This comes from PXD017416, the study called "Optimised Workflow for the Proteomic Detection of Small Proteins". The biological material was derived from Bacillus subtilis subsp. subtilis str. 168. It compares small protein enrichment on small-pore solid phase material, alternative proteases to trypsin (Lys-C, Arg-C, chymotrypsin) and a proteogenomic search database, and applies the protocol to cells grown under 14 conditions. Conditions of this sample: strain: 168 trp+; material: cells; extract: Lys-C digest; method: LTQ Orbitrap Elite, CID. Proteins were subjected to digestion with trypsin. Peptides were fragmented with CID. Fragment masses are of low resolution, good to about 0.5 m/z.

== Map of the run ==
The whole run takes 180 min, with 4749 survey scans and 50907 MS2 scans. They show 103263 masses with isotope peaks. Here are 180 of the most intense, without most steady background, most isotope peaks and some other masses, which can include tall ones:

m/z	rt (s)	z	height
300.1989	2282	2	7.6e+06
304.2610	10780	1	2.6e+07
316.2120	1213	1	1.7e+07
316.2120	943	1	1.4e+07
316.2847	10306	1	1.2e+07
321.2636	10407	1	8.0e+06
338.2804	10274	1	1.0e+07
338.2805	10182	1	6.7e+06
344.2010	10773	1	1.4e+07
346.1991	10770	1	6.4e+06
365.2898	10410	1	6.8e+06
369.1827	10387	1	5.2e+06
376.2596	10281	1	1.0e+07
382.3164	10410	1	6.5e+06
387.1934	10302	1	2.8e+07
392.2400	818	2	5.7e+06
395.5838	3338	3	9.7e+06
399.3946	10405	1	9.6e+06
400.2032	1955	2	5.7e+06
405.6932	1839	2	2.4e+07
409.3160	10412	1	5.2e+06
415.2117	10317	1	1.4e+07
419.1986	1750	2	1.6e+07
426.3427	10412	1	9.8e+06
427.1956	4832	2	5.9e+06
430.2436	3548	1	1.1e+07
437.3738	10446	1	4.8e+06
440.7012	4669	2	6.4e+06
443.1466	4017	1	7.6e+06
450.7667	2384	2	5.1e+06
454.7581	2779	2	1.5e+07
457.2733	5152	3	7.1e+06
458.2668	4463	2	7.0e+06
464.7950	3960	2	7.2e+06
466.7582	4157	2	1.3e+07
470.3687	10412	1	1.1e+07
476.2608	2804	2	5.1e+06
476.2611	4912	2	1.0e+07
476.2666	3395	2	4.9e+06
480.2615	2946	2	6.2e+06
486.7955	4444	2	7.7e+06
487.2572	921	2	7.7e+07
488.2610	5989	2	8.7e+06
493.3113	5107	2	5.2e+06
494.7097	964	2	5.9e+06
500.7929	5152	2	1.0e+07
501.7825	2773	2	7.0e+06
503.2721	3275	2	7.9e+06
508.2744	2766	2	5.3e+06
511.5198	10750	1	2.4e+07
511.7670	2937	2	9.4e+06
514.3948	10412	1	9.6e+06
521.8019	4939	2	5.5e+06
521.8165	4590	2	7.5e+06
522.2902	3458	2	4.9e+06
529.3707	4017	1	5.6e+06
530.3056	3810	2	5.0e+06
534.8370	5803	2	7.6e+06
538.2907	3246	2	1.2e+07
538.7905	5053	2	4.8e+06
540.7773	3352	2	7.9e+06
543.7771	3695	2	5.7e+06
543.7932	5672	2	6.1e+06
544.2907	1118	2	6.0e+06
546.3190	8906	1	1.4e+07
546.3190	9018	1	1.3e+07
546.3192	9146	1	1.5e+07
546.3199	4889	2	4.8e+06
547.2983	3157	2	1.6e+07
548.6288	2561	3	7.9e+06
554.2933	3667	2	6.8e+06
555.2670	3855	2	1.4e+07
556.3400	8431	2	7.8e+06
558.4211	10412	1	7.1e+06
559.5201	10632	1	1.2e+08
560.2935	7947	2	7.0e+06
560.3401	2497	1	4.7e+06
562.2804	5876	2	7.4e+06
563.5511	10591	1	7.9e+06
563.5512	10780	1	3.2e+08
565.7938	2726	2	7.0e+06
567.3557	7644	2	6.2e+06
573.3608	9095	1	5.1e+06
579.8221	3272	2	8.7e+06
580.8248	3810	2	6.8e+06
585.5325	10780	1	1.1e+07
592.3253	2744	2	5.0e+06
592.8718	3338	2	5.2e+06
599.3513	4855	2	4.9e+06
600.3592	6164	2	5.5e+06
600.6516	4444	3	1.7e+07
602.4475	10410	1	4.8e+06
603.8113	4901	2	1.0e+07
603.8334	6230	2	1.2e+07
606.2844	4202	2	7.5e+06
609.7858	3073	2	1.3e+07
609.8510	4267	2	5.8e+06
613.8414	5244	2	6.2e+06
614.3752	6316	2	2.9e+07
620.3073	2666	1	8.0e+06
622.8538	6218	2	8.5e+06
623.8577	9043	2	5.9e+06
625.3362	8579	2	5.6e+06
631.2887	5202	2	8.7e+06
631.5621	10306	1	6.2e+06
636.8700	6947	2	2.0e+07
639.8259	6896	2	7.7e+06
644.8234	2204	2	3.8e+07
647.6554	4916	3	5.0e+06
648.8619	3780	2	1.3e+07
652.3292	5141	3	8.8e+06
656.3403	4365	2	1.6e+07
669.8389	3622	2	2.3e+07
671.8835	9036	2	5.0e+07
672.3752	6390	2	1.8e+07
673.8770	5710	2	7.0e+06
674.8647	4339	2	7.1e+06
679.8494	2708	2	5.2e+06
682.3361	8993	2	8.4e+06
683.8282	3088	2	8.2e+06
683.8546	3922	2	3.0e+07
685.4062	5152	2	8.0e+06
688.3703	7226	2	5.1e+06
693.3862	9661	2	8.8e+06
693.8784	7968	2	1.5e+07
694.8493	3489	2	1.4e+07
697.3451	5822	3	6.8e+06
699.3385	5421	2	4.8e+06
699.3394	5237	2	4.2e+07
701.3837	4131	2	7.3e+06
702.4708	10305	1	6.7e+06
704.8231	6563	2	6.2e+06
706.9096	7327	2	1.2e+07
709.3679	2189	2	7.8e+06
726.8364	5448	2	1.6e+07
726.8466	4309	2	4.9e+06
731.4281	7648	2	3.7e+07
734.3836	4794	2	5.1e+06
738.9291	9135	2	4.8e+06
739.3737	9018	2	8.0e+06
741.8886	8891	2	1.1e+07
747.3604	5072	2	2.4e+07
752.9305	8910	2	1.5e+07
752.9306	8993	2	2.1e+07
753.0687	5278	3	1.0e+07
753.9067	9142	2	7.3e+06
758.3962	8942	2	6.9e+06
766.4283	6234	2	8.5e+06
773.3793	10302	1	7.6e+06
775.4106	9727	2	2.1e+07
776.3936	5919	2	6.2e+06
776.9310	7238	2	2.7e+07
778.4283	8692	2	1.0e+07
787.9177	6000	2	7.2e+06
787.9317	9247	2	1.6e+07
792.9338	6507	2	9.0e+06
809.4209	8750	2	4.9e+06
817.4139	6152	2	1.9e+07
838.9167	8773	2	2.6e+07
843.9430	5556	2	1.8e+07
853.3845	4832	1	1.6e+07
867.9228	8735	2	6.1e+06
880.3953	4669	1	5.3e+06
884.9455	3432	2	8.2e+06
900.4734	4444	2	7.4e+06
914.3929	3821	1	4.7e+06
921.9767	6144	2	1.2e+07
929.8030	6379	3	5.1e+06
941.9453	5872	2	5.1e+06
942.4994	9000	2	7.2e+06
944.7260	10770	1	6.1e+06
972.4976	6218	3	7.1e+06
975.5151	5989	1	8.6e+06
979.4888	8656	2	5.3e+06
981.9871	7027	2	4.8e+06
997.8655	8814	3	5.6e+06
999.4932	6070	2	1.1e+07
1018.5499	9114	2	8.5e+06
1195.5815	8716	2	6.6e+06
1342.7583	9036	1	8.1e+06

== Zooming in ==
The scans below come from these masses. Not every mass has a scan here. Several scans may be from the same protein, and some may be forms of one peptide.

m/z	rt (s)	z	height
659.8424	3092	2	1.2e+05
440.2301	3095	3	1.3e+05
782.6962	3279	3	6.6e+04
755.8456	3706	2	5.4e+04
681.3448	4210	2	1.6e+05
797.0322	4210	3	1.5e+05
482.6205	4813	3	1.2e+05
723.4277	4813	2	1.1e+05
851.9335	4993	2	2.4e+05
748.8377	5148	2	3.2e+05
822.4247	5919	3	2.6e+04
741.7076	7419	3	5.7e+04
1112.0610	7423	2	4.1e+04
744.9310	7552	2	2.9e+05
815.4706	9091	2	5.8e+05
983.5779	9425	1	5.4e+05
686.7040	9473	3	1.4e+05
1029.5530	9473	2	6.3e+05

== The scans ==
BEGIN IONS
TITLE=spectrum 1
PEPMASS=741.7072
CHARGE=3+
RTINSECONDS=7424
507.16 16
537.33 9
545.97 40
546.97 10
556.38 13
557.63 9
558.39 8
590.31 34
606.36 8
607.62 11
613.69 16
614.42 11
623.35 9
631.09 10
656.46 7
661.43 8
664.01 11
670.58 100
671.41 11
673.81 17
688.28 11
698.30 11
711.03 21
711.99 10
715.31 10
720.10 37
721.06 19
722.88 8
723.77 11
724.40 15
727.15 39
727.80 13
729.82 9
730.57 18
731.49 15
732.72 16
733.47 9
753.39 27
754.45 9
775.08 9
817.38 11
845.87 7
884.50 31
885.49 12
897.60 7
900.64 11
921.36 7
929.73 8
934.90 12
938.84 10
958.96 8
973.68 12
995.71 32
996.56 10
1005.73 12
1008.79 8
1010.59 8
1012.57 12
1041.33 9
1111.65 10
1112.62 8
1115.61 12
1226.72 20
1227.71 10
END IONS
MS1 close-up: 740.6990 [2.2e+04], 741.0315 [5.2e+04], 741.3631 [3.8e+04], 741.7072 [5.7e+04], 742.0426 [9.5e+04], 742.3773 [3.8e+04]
Sequence: [Carbamyl]-VAPPFRTAEVDIMYGEGISK
Reliability: 80%
Explained peaks: 537.33 b5-H2O, 556.38 b10^2, 590.31 y6, 661.43 b12-H2O^2, 670.58 b12^2, 727.15 b13-H2O^2, 753.39 y7, 754.45 y7 iso1, 817.38 b14^2, 845.87 b15^2, 884.50 y8, 885.49 y8 iso1, 995.71 b18^2, 1005.73 y18^2, 1012.57 b9, 1041.33 y19^2, 1111.65 b10, 1226.72 b11, 1227.71 b11 iso1

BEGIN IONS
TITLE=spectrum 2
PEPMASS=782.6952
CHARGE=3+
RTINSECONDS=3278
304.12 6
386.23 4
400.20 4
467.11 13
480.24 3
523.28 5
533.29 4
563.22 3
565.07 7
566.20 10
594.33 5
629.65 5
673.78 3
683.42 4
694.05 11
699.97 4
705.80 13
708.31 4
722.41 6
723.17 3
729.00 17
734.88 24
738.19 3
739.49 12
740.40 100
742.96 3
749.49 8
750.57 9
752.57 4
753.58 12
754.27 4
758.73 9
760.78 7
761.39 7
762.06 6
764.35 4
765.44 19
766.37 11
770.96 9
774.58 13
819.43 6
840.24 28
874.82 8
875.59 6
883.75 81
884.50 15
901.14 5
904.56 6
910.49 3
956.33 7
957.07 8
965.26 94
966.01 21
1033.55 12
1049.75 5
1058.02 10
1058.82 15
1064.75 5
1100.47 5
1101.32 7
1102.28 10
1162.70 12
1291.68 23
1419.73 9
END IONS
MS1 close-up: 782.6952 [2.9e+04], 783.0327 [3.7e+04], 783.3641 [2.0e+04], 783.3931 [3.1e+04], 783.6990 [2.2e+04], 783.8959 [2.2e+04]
Sequence: SGSWYSYEEERLGQGRENAK
Reliability: 99%
Explained peaks: 400.20 b4-H2O, 563.22 b5-H2O, 565.07 y10^2, 694.05 y12^2, 705.80 y17^3, 734.88 y18^3, 749.49 y13-H2O^2, 758.73 y13^2, 840.24 y14^2, 883.75 y15^2, 965.26 y16^2, 1058.02 y17^2, 1100.47 b19^2

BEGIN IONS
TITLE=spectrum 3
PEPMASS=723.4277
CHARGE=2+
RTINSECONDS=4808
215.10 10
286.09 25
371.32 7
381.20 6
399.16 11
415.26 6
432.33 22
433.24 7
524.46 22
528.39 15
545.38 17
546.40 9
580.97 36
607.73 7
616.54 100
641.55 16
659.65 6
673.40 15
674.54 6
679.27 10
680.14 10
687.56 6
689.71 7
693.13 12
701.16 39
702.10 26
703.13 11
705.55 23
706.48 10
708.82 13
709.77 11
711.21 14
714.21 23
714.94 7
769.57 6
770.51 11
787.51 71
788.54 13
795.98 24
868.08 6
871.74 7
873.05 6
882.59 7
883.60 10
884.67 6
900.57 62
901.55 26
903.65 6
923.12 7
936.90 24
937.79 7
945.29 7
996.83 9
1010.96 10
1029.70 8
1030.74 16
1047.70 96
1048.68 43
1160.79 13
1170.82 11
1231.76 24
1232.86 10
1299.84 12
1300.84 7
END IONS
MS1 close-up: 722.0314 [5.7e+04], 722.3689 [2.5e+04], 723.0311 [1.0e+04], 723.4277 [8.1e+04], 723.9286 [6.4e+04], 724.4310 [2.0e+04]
Sequence: TIAIFINQIREK
Reliability: 99%
Explained peaks: 215.10 b2, 286.09 b3, 371.32 a4, 381.20 b4-H2O, 399.16 b4, 415.26 y3-NH3, 432.33 y3, 433.24 y3 iso1, 524.46 y8^2, 528.39 b5-H2O or y4-NH3, 545.38 y4, 546.40 b5, 580.97 y9^2, 616.54 y10^2, 659.65 b6, 673.40 y5, 674.54 y5 iso1, 769.57 y6-H2O, 770.51 y6-NH3, 787.51 y6, 788.54 y6 iso1, 882.59 y7-H2O, 883.60 b8-H2O or y7-NH3, 900.57 y7, 1029.70 y8-H2O, 1047.70 y8, 1048.68 y8 iso1, 1160.79 y9, 1170.82 b10, 1231.76 y10, 1232.86 y10 iso1, 1299.84 b11, 1300.84 b11 iso1

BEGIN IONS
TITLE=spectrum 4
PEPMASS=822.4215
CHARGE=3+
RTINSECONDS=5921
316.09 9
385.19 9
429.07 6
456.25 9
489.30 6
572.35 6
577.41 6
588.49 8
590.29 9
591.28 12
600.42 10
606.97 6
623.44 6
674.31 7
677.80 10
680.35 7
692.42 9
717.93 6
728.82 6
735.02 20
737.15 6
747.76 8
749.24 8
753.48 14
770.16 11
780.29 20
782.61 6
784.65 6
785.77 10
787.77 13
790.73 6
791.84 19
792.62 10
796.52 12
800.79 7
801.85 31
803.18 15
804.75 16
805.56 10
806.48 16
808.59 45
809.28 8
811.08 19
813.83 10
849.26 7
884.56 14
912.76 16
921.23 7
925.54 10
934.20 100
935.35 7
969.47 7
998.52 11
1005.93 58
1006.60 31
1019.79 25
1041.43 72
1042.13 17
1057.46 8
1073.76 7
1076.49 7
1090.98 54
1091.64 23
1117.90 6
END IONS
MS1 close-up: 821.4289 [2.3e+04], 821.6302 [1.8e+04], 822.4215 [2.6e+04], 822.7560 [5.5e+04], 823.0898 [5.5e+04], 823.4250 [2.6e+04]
Sequence: [Carbamyl]-NKVAPPFRTAEVDIMYGEGISK
Reliability: 25%
Not ruled out: NK[Carbamyl]VAPPFRTAEVDIMYGEGISK (10%)
Too few site-determining ions to place the modification firmly.
Explained peaks, taking the likeliest candidate: 385.19 b3, 456.25 b4, 572.35 y6-H2O, 590.29 y6, 677.80 b12^2, 735.02 b13^2, 753.48 y7, 770.16 y21^3, 791.84 b14^2, 884.56 y8, 925.54 a8, 1005.93 y18^2, 1041.43 y19^2, 1090.98 y20^2

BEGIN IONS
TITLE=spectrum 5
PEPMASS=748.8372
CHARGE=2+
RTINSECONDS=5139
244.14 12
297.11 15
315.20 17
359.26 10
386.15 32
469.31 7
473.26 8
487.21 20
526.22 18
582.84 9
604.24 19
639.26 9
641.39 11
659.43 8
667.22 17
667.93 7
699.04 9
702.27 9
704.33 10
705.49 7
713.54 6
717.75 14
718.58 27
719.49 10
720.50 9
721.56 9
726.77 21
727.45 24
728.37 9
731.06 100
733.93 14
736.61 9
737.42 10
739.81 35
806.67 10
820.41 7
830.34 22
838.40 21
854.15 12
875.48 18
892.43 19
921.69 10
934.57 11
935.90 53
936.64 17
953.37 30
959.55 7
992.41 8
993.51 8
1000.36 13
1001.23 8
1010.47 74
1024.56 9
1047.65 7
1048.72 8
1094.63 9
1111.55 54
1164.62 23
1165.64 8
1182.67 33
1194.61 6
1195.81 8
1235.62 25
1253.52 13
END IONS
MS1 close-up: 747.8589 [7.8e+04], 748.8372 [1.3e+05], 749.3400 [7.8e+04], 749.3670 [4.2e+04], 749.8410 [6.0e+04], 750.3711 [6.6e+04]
Sequence: [Carbamyl]-GTIATGDSFMNDPK
Reliability: 80%
Explained peaks: 244.14 y2, 297.11 b3-H2O, 315.20 b3, 359.26 y3, 386.15 b4, 469.31 b5-H2O, 473.26 y4, 487.21 b5, 526.22 b6-H2O, 604.24 y5, 641.39 b7-H2O, 659.43 b7, 699.04 y13^2, 739.81 precursor-H2O^2, 820.41 y7-H2O, 838.40 y7, 875.48 b9-H2O, 953.37 y8, 992.41 y9-H2O, 1010.47 y9, 1024.56 b10, 1111.55 y10, 1182.67 y11, 1235.62 b12-H2O, 1253.52 b12

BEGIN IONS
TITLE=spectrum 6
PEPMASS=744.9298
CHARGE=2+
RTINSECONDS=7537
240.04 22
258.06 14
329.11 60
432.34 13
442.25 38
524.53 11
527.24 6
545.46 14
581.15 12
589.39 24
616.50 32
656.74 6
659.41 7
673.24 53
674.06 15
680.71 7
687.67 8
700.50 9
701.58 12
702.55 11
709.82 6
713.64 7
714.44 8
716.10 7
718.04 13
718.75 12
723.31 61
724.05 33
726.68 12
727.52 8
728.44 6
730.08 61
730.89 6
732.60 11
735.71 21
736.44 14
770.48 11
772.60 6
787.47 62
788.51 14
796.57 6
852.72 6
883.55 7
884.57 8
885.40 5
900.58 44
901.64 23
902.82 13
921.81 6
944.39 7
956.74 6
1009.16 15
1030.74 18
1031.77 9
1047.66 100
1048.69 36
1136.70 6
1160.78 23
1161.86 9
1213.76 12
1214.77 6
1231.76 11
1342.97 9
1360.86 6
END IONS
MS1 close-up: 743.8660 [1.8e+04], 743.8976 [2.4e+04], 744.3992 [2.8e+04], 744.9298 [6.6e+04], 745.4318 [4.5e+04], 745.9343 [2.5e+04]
Relative to scan 3, the neutral mass is about 43.00 Da heavier. Recurring here: that scan's y6, y7, y8, y8^2, y9, y9^2, y10 and y10^2. Shifted by that mass: that scan's b2 to 258.06, b3 to 329.11, b4 to 442.25, b5 to 589.39, b10 to 1213.76.
Sequence: [Carbamyl]-TIAIFINQIREK
Reliability: 90%
Explained peaks: 240.04 b2-H2O, 258.06 b2, 329.11 b3, 432.34 y3, 442.25 b4, 524.53 y8^2, 527.24 y4-H2O, 545.46 y4, 581.15 y9^2, 589.39 b5, 616.50 y10^2, 673.24 y11^2 or y5, 770.48 y6-NH3, 787.47 y6, 788.51 y6 iso1, 883.55 y7-NH3, 900.58 y7, 901.64 y7 iso1, 944.39 b8, 1047.66 y8, 1048.69 y8 iso1, 1160.78 y9, 1161.86 y9 iso1, 1213.76 b10, 1231.76 y10, 1342.97 b11

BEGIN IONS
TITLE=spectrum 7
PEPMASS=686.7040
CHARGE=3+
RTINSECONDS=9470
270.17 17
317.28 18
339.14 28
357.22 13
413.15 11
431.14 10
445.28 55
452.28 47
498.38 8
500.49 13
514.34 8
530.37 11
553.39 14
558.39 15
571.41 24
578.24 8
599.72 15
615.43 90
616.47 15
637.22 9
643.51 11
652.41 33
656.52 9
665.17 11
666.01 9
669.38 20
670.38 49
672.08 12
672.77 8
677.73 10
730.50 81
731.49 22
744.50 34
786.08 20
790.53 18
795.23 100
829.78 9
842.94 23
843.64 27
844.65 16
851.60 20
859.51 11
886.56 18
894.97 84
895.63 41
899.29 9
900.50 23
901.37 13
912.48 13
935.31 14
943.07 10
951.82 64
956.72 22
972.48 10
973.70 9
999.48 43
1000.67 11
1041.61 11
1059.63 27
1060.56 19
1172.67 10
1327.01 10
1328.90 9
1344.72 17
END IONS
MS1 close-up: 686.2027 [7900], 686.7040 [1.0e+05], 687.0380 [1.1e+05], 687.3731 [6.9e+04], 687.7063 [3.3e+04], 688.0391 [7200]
Sequence: [Carbamyl]-LISITEEAVSELDGIQVAK
Reliability: 85%
Explained peaks: 270.17 b2, 317.28 y3, 357.22 b3, 445.28 y4, 452.28 b4-H2O, 500.49 b9^2, 530.37 y10^2, 553.39 b5-H2O, 558.39 y5, 571.41 b5, 615.43 y6, 616.47 y6 iso1, 665.17 b12^2, 730.50 y7, 731.49 y7 iso1, 744.50 y14^2, 786.08 y15-H2O^2, 795.23 y15^2, 843.64 y8, 844.65 y8 iso1, 851.60 y16^2, 894.97 y17^2, 900.50 b8, 901.37 b8 iso1, 951.82 y18^2, 956.72 b18^2, 972.48 y9, 999.48 b9, 1000.67 b9 iso1, 1041.61 y10-H2O, 1059.63 y10, 1060.56 y10 iso1, 1328.90 b12

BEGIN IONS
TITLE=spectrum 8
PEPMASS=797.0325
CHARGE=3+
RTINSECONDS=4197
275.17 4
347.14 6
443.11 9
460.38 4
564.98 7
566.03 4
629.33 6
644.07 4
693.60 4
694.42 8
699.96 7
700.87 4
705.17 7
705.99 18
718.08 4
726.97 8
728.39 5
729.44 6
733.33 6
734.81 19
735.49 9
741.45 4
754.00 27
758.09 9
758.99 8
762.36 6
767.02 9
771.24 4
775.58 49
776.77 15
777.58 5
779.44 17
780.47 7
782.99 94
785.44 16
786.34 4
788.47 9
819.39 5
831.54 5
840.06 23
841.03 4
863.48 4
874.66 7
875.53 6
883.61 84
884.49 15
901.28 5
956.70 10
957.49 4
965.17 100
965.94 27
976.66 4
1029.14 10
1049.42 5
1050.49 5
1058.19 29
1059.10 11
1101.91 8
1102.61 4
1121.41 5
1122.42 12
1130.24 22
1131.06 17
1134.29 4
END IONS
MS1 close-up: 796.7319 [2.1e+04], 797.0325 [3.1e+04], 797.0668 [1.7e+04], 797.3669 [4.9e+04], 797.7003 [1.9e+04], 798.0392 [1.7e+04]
Compared with scan 2, the neutral mass is about 43.01 Da heavier. Recurring here: scan 2's y10^2, y14^2, y15^2, y17^2, y17^3 and y18^3. Shifted by that mass, divided by the ion's charge: scan 2's b19^2 to 1122.42.
Sequence: [Carbamyl]-SGSWYSYEEERLGQGRENAK
Reliability: 85%
Explained peaks: 275.17 b3, 443.11 b4-H2O or y4-H2O, 564.98 y10^2, 629.33 y11^2, 705.99 y17^3, 734.81 y18^3, 754.00 y19^3, 785.44 b13-H2O^2 or y7-NH3, 840.06 y14^2, 883.61 y15^2, 965.17 y16^2 or b16^2, 1058.19 y17^2, 1101.91 y18^2, 1122.42 b19^2, 1130.24 y19^2

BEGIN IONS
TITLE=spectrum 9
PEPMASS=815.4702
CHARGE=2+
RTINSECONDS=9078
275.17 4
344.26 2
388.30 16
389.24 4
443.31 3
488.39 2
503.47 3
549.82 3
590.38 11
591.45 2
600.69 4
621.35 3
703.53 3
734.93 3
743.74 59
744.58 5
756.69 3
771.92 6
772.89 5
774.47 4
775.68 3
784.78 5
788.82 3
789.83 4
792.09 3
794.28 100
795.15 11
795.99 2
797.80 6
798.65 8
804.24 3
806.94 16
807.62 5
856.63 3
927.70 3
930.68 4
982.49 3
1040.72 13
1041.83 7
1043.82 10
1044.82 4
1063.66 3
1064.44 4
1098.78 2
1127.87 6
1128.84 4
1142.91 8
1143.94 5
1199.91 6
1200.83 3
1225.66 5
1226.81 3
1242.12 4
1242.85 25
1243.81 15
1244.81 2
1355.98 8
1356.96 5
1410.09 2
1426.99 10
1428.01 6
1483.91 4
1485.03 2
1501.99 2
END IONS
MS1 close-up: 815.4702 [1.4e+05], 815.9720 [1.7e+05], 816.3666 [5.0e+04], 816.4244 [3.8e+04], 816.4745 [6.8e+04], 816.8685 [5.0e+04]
Sequence: [Carbamyl]-TPFVVIRALSDIAGK
Reliability: 90%
Explained peaks: 388.30 y4, 488.39 b4, 503.47 y5, 590.38 y6, 591.45 y6 iso1, 703.53 y7, 743.74 y14^2, 806.94 precursor-H2O^2, 856.63 b7, 927.70 b8, 930.68 y9, 1040.72 b9, 1041.83 b9 iso1, 1043.82 y10, 1044.82 y10 iso1, 1127.87 b10, 1128.84 b10 iso1, 1142.91 y11, 1143.94 y11 iso1, 1242.85 b11, 1243.81 b11 iso1, 1355.98 b12, 1356.96 b12 iso1, 1426.99 b13, 1428.01 b13 iso1, 1483.91 b14, 1485.03 b14 iso1

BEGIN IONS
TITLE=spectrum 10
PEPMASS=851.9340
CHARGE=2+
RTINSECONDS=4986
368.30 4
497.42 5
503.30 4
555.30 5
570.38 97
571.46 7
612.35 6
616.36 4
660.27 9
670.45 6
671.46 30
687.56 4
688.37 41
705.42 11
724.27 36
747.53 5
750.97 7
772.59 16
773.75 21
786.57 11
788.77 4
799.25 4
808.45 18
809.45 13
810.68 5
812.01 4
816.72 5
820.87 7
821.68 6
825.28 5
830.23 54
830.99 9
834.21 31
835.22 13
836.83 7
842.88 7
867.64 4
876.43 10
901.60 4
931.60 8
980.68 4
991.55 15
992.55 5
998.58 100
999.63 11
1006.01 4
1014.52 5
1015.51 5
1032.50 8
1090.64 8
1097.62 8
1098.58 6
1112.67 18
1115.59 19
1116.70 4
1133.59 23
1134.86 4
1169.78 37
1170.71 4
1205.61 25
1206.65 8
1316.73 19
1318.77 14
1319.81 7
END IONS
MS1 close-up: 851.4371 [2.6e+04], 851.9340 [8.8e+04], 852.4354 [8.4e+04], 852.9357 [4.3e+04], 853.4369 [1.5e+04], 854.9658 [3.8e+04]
Sequence: VGVMFGNPETTPGGRAL
Reliability: 99%
Explained peaks: 570.38 y6, 571.46 y6 iso1, 671.46 y7, 688.37 b7-NH3, 705.42 b7, 724.27 y14^2, 772.59 y8, 786.57 b16^2, 901.60 y9, 931.60 b9, 980.68 y10-H2O, 998.58 y10, 999.63 y10 iso1, 1014.52 b10-H2O, 1015.51 b10-NH3, 1032.50 b10, 1112.67 y11, 1115.59 b11-H2O, 1133.59 b11, 1169.78 y12, 1170.71 y12 iso1, 1316.73 y13

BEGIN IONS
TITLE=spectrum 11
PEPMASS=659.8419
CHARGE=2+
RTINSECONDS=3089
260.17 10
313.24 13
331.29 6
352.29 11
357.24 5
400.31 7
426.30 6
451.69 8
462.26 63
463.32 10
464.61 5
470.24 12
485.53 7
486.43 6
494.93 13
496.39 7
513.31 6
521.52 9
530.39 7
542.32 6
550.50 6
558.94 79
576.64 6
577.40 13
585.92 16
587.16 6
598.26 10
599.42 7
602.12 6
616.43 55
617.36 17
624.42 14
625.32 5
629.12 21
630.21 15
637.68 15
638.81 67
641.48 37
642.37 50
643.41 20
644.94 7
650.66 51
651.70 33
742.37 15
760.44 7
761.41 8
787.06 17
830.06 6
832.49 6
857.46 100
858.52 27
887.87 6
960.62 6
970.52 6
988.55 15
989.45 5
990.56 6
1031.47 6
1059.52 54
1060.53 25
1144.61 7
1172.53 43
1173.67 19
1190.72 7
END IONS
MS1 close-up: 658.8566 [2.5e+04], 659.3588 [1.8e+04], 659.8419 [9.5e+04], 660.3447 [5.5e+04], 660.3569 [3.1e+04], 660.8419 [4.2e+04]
Sequence: SDRQAALDMALK
Reliability: 99%
Explained peaks: 260.17 y2, 313.24 y3-H2O, 462.26 y4, 463.32 y4 iso1, 470.24 b4-NH3, 494.93 b9^2, 558.94 y10^2, 577.40 y5, 616.43 y11^2, 650.66 precursor-H2O^2, 742.37 b7, 761.41 y7, 832.49 y8, 857.46 b8, 858.52 b8 iso1, 960.62 y9, 970.52 b9-H2O, 988.55 b9, 989.45 b9 iso1, 1031.47 a10, 1059.52 b10, 1060.53 b10 iso1, 1144.61 a11, 1172.53 b11, 1173.67 b11 iso1

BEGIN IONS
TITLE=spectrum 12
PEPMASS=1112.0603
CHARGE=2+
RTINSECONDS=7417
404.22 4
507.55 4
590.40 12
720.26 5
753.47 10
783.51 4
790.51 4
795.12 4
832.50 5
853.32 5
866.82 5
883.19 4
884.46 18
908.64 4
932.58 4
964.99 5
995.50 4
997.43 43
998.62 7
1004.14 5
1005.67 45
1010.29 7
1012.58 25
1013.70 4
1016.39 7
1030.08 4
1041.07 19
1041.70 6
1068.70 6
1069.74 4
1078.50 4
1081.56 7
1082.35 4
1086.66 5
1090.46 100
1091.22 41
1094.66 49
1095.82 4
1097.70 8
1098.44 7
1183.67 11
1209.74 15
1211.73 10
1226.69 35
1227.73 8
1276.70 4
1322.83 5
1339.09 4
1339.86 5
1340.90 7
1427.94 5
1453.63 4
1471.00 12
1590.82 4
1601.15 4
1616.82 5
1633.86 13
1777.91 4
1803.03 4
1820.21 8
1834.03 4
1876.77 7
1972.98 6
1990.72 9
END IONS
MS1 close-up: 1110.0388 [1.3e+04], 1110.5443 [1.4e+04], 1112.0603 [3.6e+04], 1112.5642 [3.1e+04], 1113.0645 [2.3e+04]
Sequence: [Carbamyl]-VAPPFRTAEVDIMYGEGISK
Reliability: 85%
Explained peaks: 404.22 y4, 590.40 y6, 753.47 y7, 884.46 y8, 908.64 y16^2, 995.50 b9-NH3, 997.43 y9, 998.62 y9 iso1, 1005.67 y18^2, 1012.58 b9, 1013.70 b9 iso1, 1041.07 y19^2, 1094.66 b10-NH3, 1095.82 b10-NH3 iso1, 1209.74 b11-NH3, 1211.73 y11, 1226.69 b11, 1227.73 b11 iso1, 1339.86 b12, 1471.00 b13, 1616.82 b14-NH3, 1633.86 b14, 1803.03 b16-NH3, 1972.98 b18-NH3

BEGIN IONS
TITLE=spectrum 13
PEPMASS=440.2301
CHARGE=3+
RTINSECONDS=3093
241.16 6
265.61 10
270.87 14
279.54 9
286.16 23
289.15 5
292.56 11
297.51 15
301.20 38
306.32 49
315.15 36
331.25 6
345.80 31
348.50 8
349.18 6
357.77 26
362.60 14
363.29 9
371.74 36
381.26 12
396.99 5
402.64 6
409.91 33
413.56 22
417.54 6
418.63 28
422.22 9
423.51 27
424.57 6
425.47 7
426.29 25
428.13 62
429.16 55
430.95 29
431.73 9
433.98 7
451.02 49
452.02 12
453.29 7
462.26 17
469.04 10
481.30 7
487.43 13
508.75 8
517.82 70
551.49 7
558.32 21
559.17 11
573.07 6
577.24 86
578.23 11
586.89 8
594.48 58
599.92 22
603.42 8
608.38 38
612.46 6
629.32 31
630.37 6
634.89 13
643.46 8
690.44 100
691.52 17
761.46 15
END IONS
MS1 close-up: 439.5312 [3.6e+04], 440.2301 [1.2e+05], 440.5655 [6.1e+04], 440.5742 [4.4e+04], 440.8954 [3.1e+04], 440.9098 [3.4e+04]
Same neutral mass as scan 11, in a different charge state and at about the same time. The peaks in common include scan 11's y4, y5 and y7.
Sequence: SDRQAALDMALK
Reliability: 99%
Explained peaks: 289.15 y5^2, 315.15 b6^2, 345.80 y6^2, 371.74 b7^2, 381.26 y7^2, 462.26 y4, 487.43 b4, 558.32 b5, 577.24 y5, 578.23 y5 iso1, 586.89 b11^2, 629.32 b6, 630.37 b6 iso1, 690.44 y6, 691.52 y6 iso1, 761.46 y7

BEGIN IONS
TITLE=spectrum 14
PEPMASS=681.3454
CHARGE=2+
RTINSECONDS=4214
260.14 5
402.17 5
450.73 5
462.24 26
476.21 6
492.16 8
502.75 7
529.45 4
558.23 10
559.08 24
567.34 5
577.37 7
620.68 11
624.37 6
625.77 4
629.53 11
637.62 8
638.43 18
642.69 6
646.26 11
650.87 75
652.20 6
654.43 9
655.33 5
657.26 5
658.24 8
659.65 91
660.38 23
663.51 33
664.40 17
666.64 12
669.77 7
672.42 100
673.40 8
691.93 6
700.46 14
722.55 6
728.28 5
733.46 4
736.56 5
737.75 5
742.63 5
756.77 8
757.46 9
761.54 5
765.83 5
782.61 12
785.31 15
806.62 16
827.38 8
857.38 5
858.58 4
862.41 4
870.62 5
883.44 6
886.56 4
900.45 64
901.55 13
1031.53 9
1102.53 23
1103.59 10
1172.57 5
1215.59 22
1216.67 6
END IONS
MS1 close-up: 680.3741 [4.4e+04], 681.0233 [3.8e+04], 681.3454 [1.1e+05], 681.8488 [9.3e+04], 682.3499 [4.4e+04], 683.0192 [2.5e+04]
Sequence: unidentified

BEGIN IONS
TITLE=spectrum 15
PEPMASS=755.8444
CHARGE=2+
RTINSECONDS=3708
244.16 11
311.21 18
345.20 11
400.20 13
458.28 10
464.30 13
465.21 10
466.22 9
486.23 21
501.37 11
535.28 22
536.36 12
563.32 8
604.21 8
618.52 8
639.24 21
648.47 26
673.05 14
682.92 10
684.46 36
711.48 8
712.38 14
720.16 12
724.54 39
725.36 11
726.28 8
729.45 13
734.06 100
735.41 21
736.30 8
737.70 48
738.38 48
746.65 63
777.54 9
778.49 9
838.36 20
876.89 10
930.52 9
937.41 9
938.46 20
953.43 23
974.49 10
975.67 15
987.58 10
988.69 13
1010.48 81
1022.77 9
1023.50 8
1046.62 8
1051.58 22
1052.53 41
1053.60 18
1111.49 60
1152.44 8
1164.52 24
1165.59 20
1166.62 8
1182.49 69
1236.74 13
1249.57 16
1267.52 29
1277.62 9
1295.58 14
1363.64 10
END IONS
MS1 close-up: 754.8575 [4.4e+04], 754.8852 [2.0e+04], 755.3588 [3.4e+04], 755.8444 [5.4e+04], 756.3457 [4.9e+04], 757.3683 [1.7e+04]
Sequence: [Carbamidomethyl]-GTIATGDSFMNDPK
Reliability: 65%
Explained peaks: 244.16 y2, 311.21 b3-H2O, 400.20 b4, 501.37 b5, 604.21 y5, 648.47 y12^2, 746.65 precursor-H2O^2, 838.36 y7, 953.43 y8, 1010.48 y9, 1111.49 y10, 1152.44 b11, 1164.52 y11-H2O, 1165.59 y11-H2O iso1, 1182.49 y11, 1249.57 b12-H2O, 1267.52 b12, 1277.62 y12-H2O, 1295.58 y12

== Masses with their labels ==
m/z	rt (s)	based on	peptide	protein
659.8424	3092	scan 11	SDRQAALDMALK	recA
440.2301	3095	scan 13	SDRQAALDMALK	recA
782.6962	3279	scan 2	SGSWYSYEEERLGQGRENAK	recA
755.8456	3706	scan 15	[Carbamidomethyl]-GTIATGDSFMNDPK (uncertain)	mtnN, if the peptide is right
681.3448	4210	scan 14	no label	-
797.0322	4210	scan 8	[Carbamyl]-SGSWYSYEEERLGQGRENAK	recA
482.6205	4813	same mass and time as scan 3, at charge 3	TIAIFINQIREK	recA
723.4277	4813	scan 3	TIAIFINQIREK	recA
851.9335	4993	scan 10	VGVMFGNPETTPGGRAL	recA
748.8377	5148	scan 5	[Carbamyl]-GTIATGDSFMNDPK (uncertain)	mtnN, if the peptide is right
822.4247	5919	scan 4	[Carbamyl]-NKVAPPFRTAEVDIMYGEGISK (only a guess)	recA, if the peptide is right
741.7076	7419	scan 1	[Carbamyl]-VAPPFRTAEVDIMYGEGISK (uncertain)	recA, if the peptide is right
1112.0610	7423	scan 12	[Carbamyl]-VAPPFRTAEVDIMYGEGISK	recA
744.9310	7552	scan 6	[Carbamyl]-TIAIFINQIREK	recA
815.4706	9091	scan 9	[Carbamyl]-TPFVVIRALSDIAGK	mtnN
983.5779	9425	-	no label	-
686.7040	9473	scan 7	[Carbamyl]-LISITEEAVSELDGIQVAK	mtnN
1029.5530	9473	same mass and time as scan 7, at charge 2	[Carbamyl]-LISITEEAVSELDGIQVAK	mtnN

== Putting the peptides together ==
- Scans 2, 3, 6, 8, 10, 11, 12 and 13: 5 peptides of Protein RecA (recA, P16971). These scans cover residues 2-13, 185-213, 249-268 and 285-304 of its 348 residues. Scans 1 and 4 may belong here too.
- Scans 7 and 9: 2 peptides of 5'-methylthioadenosine/S-adenosylhomocysteine nucleosidase (mtnN, O32028). These scans cover residues 125-143 and 188-202 of its 231 residues. Scans 5 and 15 may belong here too.